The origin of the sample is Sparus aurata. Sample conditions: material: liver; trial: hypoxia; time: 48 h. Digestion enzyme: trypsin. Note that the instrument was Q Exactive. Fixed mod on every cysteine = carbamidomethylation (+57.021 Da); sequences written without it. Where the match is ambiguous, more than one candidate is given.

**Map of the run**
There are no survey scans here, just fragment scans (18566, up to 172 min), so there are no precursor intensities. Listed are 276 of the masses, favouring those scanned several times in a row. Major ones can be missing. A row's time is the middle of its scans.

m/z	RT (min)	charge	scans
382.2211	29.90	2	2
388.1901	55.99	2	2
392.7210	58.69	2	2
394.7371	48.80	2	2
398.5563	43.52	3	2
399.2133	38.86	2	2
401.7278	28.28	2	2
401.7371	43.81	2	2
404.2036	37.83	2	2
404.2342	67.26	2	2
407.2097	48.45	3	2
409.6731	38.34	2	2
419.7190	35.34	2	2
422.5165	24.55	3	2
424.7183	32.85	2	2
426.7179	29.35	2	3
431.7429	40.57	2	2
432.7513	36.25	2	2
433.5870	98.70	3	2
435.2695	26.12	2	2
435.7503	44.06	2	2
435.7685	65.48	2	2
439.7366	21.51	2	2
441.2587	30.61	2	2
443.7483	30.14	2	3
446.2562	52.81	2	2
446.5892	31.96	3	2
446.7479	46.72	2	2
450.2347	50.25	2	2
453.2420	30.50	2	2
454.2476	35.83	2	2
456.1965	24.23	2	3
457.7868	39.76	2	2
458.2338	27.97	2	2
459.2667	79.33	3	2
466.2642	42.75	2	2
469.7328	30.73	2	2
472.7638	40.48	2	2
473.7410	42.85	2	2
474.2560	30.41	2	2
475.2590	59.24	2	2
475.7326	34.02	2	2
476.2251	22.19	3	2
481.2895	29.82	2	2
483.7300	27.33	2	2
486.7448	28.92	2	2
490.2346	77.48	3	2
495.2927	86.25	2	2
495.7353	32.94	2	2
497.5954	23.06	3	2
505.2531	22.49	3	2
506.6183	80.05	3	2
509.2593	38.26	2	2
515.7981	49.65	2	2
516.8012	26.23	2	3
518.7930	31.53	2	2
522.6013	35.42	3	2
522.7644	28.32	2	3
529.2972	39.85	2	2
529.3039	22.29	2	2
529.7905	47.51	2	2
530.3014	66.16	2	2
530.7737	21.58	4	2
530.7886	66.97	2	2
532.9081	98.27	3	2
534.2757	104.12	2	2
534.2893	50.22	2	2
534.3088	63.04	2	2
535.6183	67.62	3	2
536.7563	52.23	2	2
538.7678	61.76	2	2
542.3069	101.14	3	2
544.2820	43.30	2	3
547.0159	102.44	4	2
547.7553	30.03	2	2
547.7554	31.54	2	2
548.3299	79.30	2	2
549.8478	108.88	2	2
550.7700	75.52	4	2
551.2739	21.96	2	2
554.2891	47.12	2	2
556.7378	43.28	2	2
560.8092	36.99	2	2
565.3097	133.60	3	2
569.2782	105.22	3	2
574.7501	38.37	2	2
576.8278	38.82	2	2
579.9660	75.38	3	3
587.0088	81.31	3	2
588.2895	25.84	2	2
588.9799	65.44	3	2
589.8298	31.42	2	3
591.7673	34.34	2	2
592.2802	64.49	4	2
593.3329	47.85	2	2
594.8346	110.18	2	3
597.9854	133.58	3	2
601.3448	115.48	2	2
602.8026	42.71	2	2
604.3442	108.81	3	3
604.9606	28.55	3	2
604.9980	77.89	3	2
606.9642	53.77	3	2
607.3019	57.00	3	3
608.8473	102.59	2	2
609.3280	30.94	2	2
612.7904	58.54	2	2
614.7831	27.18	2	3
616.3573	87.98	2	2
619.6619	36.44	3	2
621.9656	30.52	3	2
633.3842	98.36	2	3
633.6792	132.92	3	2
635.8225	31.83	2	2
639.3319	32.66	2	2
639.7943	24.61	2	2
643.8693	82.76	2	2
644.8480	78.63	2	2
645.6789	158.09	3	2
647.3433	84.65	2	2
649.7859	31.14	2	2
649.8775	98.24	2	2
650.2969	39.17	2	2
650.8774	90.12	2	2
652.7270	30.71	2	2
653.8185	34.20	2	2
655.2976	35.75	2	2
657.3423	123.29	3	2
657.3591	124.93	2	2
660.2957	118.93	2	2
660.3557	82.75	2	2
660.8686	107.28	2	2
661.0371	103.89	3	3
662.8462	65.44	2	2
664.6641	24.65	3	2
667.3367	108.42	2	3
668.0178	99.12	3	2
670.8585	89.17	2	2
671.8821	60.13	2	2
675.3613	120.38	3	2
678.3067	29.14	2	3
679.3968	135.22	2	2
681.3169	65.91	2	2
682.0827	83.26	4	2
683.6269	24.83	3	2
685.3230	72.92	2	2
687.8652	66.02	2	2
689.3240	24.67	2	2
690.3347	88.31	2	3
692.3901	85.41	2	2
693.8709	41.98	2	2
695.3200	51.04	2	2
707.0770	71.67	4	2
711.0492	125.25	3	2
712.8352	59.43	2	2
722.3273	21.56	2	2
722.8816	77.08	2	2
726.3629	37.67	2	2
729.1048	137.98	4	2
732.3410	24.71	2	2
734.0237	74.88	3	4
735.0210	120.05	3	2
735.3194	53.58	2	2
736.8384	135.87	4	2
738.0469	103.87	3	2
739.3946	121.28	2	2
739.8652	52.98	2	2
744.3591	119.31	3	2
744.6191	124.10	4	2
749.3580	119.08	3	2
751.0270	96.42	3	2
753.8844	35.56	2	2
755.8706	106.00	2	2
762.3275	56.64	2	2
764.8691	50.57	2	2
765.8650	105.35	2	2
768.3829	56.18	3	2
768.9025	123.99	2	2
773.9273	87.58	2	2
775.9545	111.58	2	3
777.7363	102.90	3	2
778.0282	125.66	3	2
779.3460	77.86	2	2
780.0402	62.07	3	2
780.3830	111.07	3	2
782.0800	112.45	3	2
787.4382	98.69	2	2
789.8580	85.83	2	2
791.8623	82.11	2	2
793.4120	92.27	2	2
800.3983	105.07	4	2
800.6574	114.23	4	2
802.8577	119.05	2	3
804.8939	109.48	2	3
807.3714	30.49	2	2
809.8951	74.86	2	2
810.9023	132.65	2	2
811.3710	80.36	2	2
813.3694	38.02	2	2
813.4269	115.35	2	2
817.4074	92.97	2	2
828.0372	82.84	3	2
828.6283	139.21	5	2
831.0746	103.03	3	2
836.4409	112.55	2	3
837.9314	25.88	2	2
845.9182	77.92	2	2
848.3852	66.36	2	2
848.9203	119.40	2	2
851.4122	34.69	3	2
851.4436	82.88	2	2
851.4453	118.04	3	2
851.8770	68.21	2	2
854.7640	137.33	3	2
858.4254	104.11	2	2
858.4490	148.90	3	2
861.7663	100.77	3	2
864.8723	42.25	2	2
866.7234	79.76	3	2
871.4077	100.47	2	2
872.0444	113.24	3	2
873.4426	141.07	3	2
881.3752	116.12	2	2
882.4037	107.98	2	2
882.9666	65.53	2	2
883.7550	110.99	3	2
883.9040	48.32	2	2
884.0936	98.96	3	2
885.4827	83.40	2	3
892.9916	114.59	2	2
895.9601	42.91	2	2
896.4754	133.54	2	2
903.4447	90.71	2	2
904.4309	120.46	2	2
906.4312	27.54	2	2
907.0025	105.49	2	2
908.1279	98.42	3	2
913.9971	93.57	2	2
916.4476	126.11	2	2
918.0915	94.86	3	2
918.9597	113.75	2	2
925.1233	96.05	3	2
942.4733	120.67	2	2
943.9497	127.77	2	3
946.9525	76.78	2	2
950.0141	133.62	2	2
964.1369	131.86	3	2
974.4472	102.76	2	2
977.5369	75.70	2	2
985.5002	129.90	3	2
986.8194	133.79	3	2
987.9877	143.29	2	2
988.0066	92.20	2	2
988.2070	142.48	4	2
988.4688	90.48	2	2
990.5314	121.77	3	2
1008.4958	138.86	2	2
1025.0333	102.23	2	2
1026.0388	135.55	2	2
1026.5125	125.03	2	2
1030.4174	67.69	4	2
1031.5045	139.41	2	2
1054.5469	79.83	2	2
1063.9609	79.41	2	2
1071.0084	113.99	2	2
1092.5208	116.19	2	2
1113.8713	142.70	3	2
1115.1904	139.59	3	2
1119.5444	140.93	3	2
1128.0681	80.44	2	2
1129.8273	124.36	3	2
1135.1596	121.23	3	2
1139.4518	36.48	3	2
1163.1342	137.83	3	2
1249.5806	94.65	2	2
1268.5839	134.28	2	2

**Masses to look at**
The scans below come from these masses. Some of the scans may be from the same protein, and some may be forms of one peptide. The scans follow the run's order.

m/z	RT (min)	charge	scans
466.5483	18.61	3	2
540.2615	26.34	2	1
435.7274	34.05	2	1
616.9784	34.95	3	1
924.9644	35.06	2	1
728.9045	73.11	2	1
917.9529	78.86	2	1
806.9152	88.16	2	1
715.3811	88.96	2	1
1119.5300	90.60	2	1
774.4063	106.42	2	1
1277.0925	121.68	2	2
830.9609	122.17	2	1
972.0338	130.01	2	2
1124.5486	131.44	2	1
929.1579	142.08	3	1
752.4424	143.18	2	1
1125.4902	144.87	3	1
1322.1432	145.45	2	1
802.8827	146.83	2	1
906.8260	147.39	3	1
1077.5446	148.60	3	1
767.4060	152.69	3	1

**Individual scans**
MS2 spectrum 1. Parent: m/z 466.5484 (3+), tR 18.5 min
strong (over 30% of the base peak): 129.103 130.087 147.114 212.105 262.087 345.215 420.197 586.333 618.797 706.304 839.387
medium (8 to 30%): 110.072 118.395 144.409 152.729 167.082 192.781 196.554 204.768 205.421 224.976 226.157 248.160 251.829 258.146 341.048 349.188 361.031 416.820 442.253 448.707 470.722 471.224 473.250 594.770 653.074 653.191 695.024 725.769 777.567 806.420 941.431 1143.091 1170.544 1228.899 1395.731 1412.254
Peak labels: nothing assigned
Candidate peptides: unknown

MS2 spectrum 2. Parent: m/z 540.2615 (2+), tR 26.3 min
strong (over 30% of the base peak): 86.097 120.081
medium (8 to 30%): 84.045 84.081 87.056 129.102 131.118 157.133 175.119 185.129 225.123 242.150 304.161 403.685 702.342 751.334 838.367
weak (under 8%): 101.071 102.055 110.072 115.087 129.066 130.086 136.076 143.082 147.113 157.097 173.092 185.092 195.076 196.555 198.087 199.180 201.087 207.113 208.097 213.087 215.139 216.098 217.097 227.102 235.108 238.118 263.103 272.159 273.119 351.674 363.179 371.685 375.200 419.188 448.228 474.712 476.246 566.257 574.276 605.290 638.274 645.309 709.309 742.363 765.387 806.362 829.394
Peak labels: 84.045: imm E-H2O; 86.097: imm L/I; 101.071: imm Q; 102.055: imm E; 120.081: imm F; 175.119: y1; 198.087: QS-H2O internal; 216.098: QS internal; 225.123: b2-NH3; 235.108: FD-CO internal; 242.150: b2; 263.103: FD internal; 273.119: QSG internal; 304.161: y2; 419.188: y3; 474.712: y8-H2O(2+); 566.257: y4; 751.334: y6; 838.367: y7
Candidate peptides:
#1 LQSGQFDER (high, 98%)

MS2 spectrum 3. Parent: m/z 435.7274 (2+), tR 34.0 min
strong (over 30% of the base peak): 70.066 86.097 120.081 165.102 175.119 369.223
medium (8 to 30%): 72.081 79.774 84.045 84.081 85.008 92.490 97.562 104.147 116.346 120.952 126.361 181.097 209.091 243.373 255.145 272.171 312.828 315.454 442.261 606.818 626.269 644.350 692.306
Peak labels: 70.066: imm P; 84.045: imm E-H2O; 120.081: imm F; 175.119: y1; 209.091: b2-H2O; 255.145: y2-NH3; 272.171: y2; 369.223: y3; 644.350: y5
Candidate peptides:
#1 EPFQPPR (fairly high, 95%)

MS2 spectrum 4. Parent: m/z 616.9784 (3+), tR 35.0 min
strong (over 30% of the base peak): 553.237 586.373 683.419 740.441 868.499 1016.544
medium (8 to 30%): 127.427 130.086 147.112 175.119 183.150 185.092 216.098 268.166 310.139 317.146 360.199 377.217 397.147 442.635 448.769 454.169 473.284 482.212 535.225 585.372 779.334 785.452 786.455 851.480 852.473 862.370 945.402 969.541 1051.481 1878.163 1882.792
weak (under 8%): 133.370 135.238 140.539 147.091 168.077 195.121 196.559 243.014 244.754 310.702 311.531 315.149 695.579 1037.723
Peak labels: 175.119: y1; 268.166: GPL internal; 360.199: y3; 397.147: HGSD internal; 473.284: y4; 482.212: b10-H2O(2+); 535.225: b6-H2O; 553.237: b6; 586.373: y5; 683.419: y6; 740.441: y7; 779.334: b8; 851.480: y8-NH3; 862.370: b9-H2O; 868.499: y8; 969.541: y9
Candidate peptides:
#1 VGHGSDPETTQGPLINAR (high, 99%)

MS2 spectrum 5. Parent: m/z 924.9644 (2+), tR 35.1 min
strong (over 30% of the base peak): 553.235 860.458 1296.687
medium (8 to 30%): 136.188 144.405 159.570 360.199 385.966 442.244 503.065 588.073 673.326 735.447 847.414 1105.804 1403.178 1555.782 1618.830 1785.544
Peak labels: 360.199: y3; 553.235: b6; 1296.687: y12; 1555.782: y15
Candidate peptides:
#1 VGHGSDPETTQGPLINAR (low, 60%)

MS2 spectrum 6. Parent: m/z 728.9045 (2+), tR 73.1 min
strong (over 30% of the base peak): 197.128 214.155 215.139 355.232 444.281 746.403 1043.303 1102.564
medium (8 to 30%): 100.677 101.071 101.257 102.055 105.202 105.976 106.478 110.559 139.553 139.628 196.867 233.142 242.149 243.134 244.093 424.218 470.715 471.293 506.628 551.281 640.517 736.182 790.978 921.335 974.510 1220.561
Peak labels: 101.071: a1; 214.155: a2; 242.149: b2; 355.232: b3; 444.281: y4; 746.403: y7; 974.510: y9; 1102.564: y10
Candidate peptides:
#1 QLIQDISSQPSLK (fairly high, 90%)

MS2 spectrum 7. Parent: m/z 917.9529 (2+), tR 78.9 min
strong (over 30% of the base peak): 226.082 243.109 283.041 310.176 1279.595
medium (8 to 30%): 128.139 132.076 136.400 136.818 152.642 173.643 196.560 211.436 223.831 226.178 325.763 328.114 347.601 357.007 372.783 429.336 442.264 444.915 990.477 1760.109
Peak labels: 226.082: b2-NH3; 243.109: b2; 310.176: y2; 442.264: QLTV internal; 990.477: y8-H2O; 1279.595: y11
Candidate peptides:
#1 NQLTVAEAEHFDAVYK (low, 60%)

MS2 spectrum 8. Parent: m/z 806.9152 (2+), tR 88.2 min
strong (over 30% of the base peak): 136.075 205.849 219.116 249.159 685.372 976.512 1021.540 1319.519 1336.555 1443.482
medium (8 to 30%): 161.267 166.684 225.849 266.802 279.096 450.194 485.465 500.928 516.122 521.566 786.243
Peak labels: nothing assigned
Candidate peptides: no reliable match

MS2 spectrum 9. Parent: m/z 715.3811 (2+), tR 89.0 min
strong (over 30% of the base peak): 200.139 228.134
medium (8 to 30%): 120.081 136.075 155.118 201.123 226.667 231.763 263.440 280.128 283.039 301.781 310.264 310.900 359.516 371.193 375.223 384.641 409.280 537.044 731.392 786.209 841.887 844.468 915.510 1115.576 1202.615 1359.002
Peak labels: 200.139: a2; 201.123: LS internal; 228.134: b2; 371.193: IEQ internal; 375.223: y3; 731.392: y6; 844.468: y7; 915.510: y8; 1115.576: y10; 1202.615: y11
Candidate peptides:
#1 NLSEAAIEQVVEK (high, 99%)

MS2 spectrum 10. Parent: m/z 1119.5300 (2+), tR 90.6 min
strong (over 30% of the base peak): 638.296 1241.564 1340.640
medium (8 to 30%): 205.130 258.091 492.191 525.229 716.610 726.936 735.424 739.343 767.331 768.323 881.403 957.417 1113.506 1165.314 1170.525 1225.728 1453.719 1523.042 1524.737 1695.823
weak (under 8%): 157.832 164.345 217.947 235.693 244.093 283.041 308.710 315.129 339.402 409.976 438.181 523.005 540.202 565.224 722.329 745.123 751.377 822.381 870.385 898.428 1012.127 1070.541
Peak labels: 244.093: NE internal; 258.091: PC internal; 315.129: ANE internal; 492.191: PCYA internal; 525.229: b5-H2O; 638.296: y5; 739.343: y6; 767.331: b8-H2O; 768.323: b8-NH3; 870.385: y7; 881.403: b9-NH3; 898.428: b9; 957.417: y8; 1113.506: y10; 1170.525: y11; 1241.564: y12; 1340.640: y13; 1453.719: y14; 1695.823: y17
Candidate peptides:
#1 EVANEGNALVAGGVSMTPCYAK (high, 99%)

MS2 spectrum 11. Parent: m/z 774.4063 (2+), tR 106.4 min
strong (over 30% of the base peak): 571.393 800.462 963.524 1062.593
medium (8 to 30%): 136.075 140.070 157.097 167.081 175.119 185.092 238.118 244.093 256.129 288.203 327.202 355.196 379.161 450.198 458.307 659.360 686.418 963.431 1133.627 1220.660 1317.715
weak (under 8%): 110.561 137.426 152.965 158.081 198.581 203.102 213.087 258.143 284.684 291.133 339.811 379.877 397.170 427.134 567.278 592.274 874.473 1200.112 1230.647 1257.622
Peak labels: 136.075: imm Y; 157.097: PS-CO internal; 167.081: PS-H2O internal; 175.119: y1; 185.092: PS internal; 203.102: a2; 213.087: b2-H2O; 238.118: PSA-H2O internal; 256.129: PSA internal; 258.143: SAV internal; 288.203: y2; 355.196: PSAV internal; 397.170: b4-H2O; 458.307: y4; 567.278: b6-H2O; 571.393: y5; 659.360: y12(2+); 686.418: y6; 800.462: y7; 963.524: y8; 1062.593: y9; 1133.627: y10; 1220.660: y11; 1317.715: y12
Candidate peptides:
#1 ETPSAVYNDIGLLR (high, 99%)

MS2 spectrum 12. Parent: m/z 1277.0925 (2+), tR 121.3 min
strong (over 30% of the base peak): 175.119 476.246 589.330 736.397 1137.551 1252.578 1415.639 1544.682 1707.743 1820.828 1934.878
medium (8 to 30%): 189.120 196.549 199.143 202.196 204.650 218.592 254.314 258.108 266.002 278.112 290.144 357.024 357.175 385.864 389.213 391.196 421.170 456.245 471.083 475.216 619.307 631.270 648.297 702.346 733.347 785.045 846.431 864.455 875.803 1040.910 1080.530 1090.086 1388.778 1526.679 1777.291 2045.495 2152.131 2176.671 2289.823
Peak labels: 175.119: y1; 199.143: b2; 258.108: EQ internal; 278.112: YN internal; 290.144: y2; 357.175: VAGE internal; 389.213: y3; 391.196: YNL internal; 421.170: AGEY internal; 456.245: b5; 476.246: y4; 589.330: y5; 619.307: b6; 733.347: b7; 736.397: y6; 846.431: b8; 864.455: y7; 1080.530: y9; 1137.551: y10; 1252.578: y11; 1415.639: y12; 1526.679: y13-H2O; 1544.682: y13; 1707.743: y14; 1820.828: y15; 1934.878: y16
Candidate peptides:
#1 VVAGEYNLYEYDGSEQFISVDR (medium, 75%)

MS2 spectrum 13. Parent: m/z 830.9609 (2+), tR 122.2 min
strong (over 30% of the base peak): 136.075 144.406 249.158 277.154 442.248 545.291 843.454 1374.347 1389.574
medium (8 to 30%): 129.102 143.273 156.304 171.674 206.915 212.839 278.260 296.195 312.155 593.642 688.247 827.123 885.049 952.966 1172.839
Peak labels: 129.102: y1-H2O; 136.075: imm Y; 249.158: a2; 277.154: b2; 312.155: PDV internal; 545.291: y5; 843.454: y8
Candidate peptides:
#1 LYESLLVGQLPDVSK (low, 60%)

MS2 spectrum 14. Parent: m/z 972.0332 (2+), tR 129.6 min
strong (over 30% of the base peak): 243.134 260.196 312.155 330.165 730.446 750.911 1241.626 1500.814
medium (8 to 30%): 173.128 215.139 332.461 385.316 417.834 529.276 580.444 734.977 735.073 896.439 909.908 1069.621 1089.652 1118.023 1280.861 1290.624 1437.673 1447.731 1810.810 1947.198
Peak labels: 215.139: a2; 243.134: b2; 260.196: y2; 312.155: b3-H2O; 330.165: b3; 529.276: PGFNI internal; 730.446: y7; 750.911: y14(2+); 1500.814: y14
Candidate peptides:
#1 LESIPGFNINQSAAQILK (fairly high, 90%)

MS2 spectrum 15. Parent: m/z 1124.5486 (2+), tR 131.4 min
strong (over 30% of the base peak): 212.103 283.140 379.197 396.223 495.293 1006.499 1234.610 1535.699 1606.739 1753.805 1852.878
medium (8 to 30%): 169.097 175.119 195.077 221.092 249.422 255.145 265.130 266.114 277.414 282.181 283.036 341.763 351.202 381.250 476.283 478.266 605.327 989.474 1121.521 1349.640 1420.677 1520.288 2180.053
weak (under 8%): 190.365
Peak labels: 169.097: PA internal; 175.119: y1; 195.077: b2-NH3; 212.103: b2; 255.145: a3; 265.130: b3-H2O; 266.114: b3-NH3; 282.181: PAL internal; 283.140: b3; 379.197: b4-NH3; 381.250: PALV internal; 396.223: b4; 476.283: y4; 478.266: b5-NH3; 495.293: b5; 605.327: y5; 989.474: y8-NH3; 1006.499: y8; 1121.521: y9; 1234.610: y10; 1349.640: y11; 1420.677: y12; 1535.699: y13; 1606.739: y14; 1753.805: y15; 1852.878: y16
Candidate peptides:
#1 NPALVFADADLDQCIETTVR (high, 99%)

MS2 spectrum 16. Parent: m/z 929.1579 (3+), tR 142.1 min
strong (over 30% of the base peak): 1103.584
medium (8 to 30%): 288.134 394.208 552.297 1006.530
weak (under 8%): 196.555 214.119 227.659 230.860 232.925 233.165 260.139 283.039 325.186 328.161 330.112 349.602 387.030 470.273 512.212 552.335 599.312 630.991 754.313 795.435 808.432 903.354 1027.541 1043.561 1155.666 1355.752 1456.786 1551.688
Peak labels: 214.119: b3; 325.186: PLN internal; 552.297: y10(2+); 599.312: b8; 795.435: b10-H2O; 808.432: y7; 1006.530: y9; 1027.541: b12; 1043.561: y19(2+); 1103.584: y10
Candidate peptides:
#1 AAAAGGVTTIVDMPLNSIPPTTTLGNFR (fairly high, 90%)

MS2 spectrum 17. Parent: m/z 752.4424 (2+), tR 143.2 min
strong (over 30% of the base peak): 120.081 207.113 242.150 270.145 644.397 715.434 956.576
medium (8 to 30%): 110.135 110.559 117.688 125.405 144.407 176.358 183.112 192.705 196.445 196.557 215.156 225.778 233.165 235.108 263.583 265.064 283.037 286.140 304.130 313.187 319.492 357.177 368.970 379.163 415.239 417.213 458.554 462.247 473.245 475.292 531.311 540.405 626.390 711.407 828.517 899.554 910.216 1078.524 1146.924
Peak labels: 120.081: imm F; 183.112: b2-H2O; 242.150: IGA internal; 270.145: b3-H2O; 286.140: IGD internal; 313.187: GAIA internal; 357.177: AIGD internal; 417.213: b4-H2O; 531.311: y5; 626.390: y6-H2O; 644.397: y6; 715.434: y7; 828.517: y8; 899.554: y9; 956.576: y10
Candidate peptides:
#1 LSSFIGAIAIGDLVK (fairly high, 90%)

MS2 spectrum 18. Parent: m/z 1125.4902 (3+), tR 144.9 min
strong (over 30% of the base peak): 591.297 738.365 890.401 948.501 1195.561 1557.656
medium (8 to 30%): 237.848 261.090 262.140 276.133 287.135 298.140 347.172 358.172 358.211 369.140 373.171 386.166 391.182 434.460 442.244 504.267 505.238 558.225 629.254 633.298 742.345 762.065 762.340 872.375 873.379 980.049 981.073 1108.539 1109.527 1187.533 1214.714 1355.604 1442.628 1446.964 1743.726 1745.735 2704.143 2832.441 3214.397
Peak labels: 261.090: EM internal; 262.140: y2; 276.133: FQ internal; 287.135: b3; 298.140: PAE internal; 347.172: QAF internal; 358.172: b4; 358.211: PLF internal; 373.171: y3-H2O; 386.166: QEQ internal; 391.182: y3; 504.267: y4; 505.238: b5; 558.225: PAEME internal; 591.297: y5; 633.298: b6; 738.365: y6; 762.340: b7; 872.375: y14(2+); 873.379: b8-NH3; 890.401: b8; 948.501: y8; 1108.539: y9; 1187.533: b11; 1195.561: y10; 1355.604: y11; 1442.628: y12; 1557.656: y13; 1743.726: y14
Candidate peptides:
#1 ASQAFQEQPAEMEALWDSCSCPLFSLEDK (high, 99%)

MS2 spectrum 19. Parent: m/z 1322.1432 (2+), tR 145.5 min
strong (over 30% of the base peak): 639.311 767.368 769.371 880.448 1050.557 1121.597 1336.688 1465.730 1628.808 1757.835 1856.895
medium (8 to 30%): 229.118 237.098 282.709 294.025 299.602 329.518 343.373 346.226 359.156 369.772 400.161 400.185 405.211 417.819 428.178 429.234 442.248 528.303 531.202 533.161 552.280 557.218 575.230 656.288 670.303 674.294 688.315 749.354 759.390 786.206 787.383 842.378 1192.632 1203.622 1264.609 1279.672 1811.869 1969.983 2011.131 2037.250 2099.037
Peak labels: 229.118: VE internal; 359.156: b4; 405.211: y3; 428.178: b5-H2O; 429.234: SVEL internal; 552.280: y4; 639.311: y5; 656.288: b7-H2O; 674.294: b7; 749.354: y6-H2O; 759.390: a8; 767.368: y6; 769.371: b8-H2O; 787.383: b8; 880.448: y7; 1050.557: y9; 1121.597: y10; 1192.632: y11; 1279.672: y12; 1336.688: y13; 1465.730: y14; 1628.808: y15; 1757.835: y16; 1856.895: y17; 1969.983: y18; 2099.037: y19
Candidate peptides:
#1 VSGDSVELVEYEGSAAGLIQSFTER (high, 99%)

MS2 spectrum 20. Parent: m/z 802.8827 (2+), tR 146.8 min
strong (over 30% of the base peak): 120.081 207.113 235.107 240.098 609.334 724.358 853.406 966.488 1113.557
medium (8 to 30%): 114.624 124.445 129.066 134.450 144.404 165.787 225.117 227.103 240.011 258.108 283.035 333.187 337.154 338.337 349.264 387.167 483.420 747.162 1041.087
Peak labels: 120.081: imm F; 207.113: a2; 235.107: b2; 240.098: EQ-H2O internal; 258.108: EQ internal; 333.187: y3; 609.334: y5; 724.358: y6; 853.406: y7; 966.488: y8; 1113.557: y9
Candidate peptides:
#1 SFEQFLEDYLTGR (high, 99%)

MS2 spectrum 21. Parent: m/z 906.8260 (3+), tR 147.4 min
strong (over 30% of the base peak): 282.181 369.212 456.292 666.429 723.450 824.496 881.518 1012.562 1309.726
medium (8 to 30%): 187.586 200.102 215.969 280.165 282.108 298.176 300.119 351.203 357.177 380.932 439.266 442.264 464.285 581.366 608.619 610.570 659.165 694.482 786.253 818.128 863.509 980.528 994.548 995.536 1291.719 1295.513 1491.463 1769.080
Peak labels: 200.102: AQ internal; 280.165: PSI-H2O internal; 282.108: DPS-H2O internal; 282.181: b3; 298.176: PSI internal; 300.119: DPS internal; 351.203: b4-H2O; 357.177: AGLD internal; 369.212: b4; 439.266: y4-NH3; 456.292: y4; 464.285: b5-H2O; 581.366: b6; 666.429: y6; 723.450: y7; 824.496: y8; 863.509: y9-H2O; 881.518: y9; 994.548: y10-H2O; 995.536: y10-NH3; 1012.562: y10; 1291.719: y13-H2O; 1309.726: y13
Candidate peptides:
#1 PLASIVSWAQAGLDPSIMGTGPIPAIR (fairly high, 90%)

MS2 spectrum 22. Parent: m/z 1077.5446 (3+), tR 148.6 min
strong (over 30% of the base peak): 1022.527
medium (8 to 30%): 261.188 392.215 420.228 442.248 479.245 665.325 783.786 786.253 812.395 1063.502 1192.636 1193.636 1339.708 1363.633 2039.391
Peak labels: 392.215: y4; 479.245: y5; 665.325: y6; 812.395: y7; 1022.527: y9; 1063.502: b10; 1192.636: y11; 1193.636: y11 iso1; 1339.708: y12; 1363.633: b13
Candidate peptides:
#1 KLDSGDFTQAWGGISSLQFGLPLFWSSASK (fairly high, 90%)

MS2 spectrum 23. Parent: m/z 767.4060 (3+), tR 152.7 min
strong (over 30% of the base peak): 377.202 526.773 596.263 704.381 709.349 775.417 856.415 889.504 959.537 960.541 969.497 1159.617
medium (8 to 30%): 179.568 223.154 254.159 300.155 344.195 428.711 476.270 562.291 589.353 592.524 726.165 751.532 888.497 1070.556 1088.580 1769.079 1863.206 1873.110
Peak labels: 223.154: a2; 300.155: LAD internal; 377.202: y3; 428.711: b7(2+); 476.270: y4; 526.773: b9-H2O(2+); 562.291: b10-H2O(2+); 589.353: y5; 596.263: b5; 704.381: y6; 709.349: b6; 775.417: y7; 856.415: b7; 888.497: y8; 959.537: y9; 960.541: y9 iso1; 969.497: b8; 1070.556: b9; 1088.580: y10; 1159.617: y11
Candidate peptides:
#1 HISEEIFLTAAEALADLVTEK (high, 99%)

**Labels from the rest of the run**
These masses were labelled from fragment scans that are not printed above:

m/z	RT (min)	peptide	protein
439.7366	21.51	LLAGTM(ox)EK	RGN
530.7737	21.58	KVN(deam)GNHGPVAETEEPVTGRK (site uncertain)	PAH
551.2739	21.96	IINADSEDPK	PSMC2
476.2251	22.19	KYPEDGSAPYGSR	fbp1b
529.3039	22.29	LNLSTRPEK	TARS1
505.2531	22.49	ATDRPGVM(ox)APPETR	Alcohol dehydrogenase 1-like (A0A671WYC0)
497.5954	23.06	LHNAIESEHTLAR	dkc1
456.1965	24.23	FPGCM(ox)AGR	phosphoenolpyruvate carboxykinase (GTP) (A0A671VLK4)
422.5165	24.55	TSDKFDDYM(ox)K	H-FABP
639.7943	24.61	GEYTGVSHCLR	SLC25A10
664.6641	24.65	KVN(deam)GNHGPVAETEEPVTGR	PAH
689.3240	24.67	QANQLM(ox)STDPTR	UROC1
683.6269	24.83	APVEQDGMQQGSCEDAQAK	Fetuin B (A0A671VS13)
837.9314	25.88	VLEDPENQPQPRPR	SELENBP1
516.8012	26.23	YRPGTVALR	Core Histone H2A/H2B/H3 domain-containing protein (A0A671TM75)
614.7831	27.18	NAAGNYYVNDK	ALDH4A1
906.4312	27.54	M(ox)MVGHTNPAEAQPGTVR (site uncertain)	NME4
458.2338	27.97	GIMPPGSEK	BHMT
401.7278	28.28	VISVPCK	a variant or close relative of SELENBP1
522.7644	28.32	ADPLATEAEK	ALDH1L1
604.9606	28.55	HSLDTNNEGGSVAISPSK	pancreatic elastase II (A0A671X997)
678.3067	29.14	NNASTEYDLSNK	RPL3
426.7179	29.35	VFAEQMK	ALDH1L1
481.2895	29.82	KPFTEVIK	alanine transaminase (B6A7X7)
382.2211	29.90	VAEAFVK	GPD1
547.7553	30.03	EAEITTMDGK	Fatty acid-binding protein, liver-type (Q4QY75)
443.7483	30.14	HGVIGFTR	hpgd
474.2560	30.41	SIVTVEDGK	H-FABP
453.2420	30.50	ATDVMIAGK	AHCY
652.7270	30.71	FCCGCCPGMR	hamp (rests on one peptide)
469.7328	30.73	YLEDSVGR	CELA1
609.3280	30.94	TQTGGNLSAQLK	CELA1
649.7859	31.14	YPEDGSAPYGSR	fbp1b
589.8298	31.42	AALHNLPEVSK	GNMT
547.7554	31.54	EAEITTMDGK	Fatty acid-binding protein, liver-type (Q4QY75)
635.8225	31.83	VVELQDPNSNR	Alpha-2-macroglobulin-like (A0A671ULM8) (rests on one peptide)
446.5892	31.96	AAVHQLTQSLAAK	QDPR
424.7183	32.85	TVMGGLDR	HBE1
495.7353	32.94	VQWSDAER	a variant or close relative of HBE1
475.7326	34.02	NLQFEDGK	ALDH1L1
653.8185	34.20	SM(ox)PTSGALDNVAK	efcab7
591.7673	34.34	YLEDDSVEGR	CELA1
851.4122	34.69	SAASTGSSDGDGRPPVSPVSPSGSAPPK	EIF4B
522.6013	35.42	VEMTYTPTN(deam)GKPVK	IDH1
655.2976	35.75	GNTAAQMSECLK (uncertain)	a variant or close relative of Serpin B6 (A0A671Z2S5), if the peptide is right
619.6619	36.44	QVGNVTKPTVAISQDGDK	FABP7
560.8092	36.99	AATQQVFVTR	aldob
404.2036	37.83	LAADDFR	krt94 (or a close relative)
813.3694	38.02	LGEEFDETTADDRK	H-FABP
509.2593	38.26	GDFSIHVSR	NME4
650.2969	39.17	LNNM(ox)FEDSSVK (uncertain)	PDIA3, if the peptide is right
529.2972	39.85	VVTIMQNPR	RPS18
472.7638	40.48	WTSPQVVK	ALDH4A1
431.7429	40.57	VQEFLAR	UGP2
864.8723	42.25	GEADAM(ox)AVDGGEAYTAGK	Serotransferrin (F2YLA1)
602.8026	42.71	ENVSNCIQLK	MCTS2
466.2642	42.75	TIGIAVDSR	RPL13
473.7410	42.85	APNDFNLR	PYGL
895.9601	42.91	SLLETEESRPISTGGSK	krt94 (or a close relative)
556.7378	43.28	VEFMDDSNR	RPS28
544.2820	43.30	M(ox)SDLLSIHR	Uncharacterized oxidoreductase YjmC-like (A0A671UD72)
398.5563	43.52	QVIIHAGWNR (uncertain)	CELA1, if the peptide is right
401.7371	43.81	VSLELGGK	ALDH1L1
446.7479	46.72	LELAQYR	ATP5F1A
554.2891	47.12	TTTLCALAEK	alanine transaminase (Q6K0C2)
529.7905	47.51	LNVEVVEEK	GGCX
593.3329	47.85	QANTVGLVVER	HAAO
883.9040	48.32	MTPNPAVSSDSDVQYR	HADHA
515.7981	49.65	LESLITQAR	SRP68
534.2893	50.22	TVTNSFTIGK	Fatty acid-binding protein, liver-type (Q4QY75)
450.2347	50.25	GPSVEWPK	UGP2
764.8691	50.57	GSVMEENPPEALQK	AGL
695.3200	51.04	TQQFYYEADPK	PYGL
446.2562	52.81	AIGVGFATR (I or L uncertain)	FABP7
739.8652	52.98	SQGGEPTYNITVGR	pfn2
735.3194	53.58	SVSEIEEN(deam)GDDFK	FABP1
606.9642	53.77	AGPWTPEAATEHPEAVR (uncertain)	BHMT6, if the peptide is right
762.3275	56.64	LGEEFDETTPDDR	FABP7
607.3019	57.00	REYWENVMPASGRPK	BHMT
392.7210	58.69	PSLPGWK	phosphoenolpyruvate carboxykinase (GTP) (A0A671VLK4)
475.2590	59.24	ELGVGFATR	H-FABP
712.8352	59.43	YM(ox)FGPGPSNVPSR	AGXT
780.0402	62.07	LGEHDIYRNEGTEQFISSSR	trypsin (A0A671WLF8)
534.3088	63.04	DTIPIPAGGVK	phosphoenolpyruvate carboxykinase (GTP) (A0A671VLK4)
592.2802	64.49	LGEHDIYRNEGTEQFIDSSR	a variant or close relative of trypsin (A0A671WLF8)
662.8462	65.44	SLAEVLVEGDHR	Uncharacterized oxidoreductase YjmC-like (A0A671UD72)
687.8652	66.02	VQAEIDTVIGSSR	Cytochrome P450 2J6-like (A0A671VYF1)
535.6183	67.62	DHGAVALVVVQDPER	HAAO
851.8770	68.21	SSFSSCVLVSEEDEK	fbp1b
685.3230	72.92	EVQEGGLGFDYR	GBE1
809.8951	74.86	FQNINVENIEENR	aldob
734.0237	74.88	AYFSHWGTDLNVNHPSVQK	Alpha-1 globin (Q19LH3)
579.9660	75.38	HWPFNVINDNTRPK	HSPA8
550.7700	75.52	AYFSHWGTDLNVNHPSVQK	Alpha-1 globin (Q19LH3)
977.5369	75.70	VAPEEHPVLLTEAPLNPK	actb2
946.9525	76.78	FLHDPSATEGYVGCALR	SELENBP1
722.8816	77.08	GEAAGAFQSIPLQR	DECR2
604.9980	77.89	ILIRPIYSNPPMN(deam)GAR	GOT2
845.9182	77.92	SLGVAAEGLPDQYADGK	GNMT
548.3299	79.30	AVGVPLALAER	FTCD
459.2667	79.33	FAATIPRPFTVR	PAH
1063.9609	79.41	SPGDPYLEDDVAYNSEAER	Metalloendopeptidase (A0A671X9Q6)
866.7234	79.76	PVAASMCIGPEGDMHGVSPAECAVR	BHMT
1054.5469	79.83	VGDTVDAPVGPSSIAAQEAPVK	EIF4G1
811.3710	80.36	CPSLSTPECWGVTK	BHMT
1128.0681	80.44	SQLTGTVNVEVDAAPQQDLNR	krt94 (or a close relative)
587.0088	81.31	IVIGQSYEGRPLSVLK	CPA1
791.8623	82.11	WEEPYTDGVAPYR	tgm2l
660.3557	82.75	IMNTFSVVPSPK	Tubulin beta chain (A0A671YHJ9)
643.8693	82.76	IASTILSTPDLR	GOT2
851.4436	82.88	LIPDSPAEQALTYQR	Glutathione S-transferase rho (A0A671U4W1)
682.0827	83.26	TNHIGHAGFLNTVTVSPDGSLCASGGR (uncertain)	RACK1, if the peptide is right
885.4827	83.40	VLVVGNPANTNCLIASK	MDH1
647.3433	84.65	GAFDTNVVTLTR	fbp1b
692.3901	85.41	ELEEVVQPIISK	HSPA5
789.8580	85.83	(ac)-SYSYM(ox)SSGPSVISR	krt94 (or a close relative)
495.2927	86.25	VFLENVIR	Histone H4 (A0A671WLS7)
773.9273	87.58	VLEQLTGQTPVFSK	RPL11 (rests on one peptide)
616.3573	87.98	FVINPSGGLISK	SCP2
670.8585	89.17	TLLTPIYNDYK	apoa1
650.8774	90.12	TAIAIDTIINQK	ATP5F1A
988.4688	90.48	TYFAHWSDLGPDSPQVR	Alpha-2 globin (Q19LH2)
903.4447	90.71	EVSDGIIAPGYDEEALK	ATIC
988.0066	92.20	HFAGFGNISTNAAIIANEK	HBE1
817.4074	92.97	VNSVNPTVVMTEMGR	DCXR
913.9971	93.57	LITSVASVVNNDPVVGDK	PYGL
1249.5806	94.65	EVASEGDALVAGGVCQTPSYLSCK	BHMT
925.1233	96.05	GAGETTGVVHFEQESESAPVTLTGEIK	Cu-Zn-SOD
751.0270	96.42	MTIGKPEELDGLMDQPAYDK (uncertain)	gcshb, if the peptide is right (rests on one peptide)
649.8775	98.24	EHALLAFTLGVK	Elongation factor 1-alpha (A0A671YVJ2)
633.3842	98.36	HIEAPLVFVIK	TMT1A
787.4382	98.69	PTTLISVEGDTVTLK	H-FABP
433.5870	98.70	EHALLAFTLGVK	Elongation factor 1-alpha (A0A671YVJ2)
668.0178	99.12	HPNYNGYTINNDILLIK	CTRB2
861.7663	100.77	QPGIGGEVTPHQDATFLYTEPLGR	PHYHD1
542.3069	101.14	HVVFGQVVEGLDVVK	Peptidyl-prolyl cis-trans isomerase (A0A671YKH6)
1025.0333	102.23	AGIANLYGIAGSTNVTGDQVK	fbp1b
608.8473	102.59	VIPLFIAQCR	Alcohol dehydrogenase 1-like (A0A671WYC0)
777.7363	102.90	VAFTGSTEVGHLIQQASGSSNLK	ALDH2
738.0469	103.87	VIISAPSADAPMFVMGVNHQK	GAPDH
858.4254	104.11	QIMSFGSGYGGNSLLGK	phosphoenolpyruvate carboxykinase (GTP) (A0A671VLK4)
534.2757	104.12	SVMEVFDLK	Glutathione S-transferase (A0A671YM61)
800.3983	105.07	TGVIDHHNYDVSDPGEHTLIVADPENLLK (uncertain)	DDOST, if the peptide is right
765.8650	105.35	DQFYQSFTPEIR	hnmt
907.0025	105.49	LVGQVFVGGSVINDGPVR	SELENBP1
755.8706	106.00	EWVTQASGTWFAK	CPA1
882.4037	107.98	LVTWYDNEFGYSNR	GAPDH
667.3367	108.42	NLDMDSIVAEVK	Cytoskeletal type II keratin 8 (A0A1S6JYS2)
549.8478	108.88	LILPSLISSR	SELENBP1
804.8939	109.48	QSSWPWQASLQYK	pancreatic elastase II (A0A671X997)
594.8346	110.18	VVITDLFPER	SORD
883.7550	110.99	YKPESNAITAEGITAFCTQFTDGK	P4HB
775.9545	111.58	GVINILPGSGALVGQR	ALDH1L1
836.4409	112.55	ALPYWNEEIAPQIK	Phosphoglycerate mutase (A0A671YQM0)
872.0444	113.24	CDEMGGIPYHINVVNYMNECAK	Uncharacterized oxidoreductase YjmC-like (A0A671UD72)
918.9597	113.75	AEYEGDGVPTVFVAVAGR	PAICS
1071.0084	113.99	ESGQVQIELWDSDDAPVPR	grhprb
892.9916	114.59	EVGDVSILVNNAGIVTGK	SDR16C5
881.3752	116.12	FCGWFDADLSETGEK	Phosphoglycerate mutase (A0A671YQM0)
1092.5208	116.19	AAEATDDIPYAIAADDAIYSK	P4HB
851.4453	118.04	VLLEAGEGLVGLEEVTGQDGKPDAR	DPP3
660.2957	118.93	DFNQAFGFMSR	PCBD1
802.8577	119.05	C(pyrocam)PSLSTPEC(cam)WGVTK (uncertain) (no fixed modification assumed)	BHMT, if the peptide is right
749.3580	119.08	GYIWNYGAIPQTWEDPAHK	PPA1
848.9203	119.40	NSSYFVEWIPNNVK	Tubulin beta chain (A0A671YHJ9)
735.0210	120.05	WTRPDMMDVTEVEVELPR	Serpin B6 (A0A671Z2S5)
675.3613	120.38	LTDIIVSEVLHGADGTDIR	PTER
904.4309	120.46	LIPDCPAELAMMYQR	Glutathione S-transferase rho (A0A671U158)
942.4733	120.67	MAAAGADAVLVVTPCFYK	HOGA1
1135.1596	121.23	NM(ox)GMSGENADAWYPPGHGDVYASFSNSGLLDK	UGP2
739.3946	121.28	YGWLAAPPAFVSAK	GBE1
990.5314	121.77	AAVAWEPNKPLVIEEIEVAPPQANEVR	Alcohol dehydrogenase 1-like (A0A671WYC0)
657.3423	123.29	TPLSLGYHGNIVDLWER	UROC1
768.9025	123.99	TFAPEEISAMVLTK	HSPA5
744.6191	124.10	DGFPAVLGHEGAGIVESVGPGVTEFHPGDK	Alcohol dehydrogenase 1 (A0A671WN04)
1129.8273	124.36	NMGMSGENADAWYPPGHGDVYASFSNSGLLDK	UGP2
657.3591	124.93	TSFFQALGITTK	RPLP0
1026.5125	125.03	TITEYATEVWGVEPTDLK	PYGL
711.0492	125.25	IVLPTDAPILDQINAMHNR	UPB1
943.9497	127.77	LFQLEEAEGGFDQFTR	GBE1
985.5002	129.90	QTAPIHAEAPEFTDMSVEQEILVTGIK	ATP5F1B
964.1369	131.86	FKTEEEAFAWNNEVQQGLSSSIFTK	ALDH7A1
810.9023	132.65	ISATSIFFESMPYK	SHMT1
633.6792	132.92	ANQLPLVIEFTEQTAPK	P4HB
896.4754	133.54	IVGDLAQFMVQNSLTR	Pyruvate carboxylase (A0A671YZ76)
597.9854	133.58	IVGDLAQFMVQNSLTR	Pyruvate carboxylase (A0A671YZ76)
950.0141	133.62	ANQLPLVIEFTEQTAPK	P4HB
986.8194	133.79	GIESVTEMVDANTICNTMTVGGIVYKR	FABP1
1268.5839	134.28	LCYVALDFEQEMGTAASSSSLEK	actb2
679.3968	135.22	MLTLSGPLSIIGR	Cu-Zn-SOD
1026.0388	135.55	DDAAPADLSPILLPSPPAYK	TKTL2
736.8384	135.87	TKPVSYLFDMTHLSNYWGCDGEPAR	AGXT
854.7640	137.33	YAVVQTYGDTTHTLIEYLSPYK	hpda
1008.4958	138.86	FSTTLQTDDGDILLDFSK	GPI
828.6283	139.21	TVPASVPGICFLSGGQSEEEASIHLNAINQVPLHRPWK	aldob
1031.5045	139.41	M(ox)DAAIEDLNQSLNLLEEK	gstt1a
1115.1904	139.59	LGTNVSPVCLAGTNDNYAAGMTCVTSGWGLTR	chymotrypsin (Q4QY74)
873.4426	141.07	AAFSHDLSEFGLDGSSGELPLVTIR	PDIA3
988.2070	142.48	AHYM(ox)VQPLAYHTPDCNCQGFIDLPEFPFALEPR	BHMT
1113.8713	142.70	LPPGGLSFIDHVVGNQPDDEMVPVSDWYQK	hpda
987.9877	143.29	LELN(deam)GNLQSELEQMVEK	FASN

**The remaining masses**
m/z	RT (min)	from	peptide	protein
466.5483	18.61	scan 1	unlabelled	-
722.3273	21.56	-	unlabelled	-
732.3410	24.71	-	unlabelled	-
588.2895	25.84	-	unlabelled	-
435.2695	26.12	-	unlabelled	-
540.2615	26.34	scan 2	LQSGQFDER	CKMT1A
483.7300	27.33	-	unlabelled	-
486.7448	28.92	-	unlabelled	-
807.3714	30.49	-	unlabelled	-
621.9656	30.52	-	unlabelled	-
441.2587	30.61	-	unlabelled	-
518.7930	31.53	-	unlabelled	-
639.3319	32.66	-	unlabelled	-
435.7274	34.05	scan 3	EPFQPPR	trypsin (A0A671WY39)
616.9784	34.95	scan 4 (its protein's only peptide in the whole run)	VGHGSDPETTQGPLINAR	ALDH5A1 (rests on one peptide)
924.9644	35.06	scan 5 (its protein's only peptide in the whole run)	VGHGSDPETTQGPLINAR (uncertain)	ALDH5A1, if the peptide is right (rests on one peptide)
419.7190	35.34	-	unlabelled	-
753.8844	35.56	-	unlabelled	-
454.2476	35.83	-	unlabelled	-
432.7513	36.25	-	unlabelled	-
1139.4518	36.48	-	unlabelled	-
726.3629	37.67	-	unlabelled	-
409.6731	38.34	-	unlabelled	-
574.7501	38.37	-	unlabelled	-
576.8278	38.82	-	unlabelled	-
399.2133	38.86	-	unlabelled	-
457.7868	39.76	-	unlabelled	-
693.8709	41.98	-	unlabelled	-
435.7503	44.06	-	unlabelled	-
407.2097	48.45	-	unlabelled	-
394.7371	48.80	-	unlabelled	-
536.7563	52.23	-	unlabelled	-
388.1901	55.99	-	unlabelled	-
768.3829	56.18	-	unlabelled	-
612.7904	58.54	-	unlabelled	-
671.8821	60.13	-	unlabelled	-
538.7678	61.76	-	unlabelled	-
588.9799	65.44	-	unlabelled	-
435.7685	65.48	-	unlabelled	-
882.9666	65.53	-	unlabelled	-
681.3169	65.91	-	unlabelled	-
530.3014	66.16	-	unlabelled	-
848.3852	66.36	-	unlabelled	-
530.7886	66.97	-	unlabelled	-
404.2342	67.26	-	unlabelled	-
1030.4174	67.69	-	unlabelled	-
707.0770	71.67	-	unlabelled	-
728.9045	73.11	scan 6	QLIQDISSQPSLK	ido1
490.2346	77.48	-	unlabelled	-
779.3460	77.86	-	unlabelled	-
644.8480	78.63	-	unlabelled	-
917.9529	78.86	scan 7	NQLTVAEAEHFDAVYK (uncertain)	Sulfotransferase (A0A671VI54), if the peptide is right
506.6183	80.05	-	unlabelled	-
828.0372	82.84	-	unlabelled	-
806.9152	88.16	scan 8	unlabelled	-
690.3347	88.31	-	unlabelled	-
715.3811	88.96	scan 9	NLSEAAIEQVVEK	Sulfotransferase (A0A671Z0U9)
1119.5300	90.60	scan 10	EVANEGNALVAGGVSMTPCYAK	Betaine--homocysteine S-methyltransferase 1-like (A0A671UZA2)
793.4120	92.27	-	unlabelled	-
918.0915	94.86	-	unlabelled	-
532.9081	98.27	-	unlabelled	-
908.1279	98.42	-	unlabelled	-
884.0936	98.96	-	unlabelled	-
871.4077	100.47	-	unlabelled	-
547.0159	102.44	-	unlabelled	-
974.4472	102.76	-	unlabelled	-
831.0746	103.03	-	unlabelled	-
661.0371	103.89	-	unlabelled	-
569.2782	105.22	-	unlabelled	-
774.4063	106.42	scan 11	ETPSAVYNDIGLLR	trypsin (A0A671WY39)
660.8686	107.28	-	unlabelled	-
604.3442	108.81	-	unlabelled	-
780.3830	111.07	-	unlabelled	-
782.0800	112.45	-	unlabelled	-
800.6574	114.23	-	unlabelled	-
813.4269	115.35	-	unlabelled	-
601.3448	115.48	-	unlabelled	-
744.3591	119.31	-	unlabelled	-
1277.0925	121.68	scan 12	VVAGEYNLYEYDGSEQFISVDR (uncertain)	-
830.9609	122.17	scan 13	LYESLLVGQLPDVSK (uncertain)	GYS1, if the peptide is right
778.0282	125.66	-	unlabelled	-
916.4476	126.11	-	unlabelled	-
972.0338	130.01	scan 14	LESIPGFNINQSAAQILK	TYMP
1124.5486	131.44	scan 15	NPALVFADADLDQCIETTVR	ALDH8A1
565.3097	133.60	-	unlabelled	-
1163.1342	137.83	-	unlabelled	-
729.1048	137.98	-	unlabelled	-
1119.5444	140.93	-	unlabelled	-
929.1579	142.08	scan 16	AAAAGGVTTIVDMPLNSIPPTTTLGNFR	allantoinase (A0A671VRV0)
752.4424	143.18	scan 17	LSSFIGAIAIGDLVK	CCT2
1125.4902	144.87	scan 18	ASQAFQEQPAEMEALWDSCSCPLFSLEDK	DPP3
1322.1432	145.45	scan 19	VSGDSVELVEYEGSAAGLIQSFTER	DPP3
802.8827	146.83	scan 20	SFEQFLEDYLTGR	Sulfotransferase (A0A671Z0U9)
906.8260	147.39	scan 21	PLASIVSWAQAGLDPSIMGTGPIPAIR	ACAT2
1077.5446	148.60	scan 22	KLDSGDFTQAWGGISSLQFGLPLFWSSASK	allantoinase (A0A671VRV0)
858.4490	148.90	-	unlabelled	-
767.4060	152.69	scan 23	HISEEIFLTAAEALADLVTEK	ME1
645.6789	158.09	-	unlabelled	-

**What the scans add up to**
- Scans 3 and 11: 2 peptides of trypsin (LOC115596837, A0A671WY39). These scans cover residues 153-159 and 470-483 of its 628 residues.
- Scans 9 and 20: 2 peptides of Sulfotransferase (LOC115575714, A0A671Z0U9). These scans cover residues 162-174 and 222-234 of its 299 residues.
- Scans 16 and 22: 2 peptides of allantoinase (zgc:103559, A0A671VRV0). These scans cover residues 97-124 and 335-364 of its 471 residues.
- Scans 18 and 19: 2 peptides of Dipeptidyl peptidase 3 (DPP3, A0A671VIP8). These scans cover residues 129-157 and 680-704 of its 728 residues.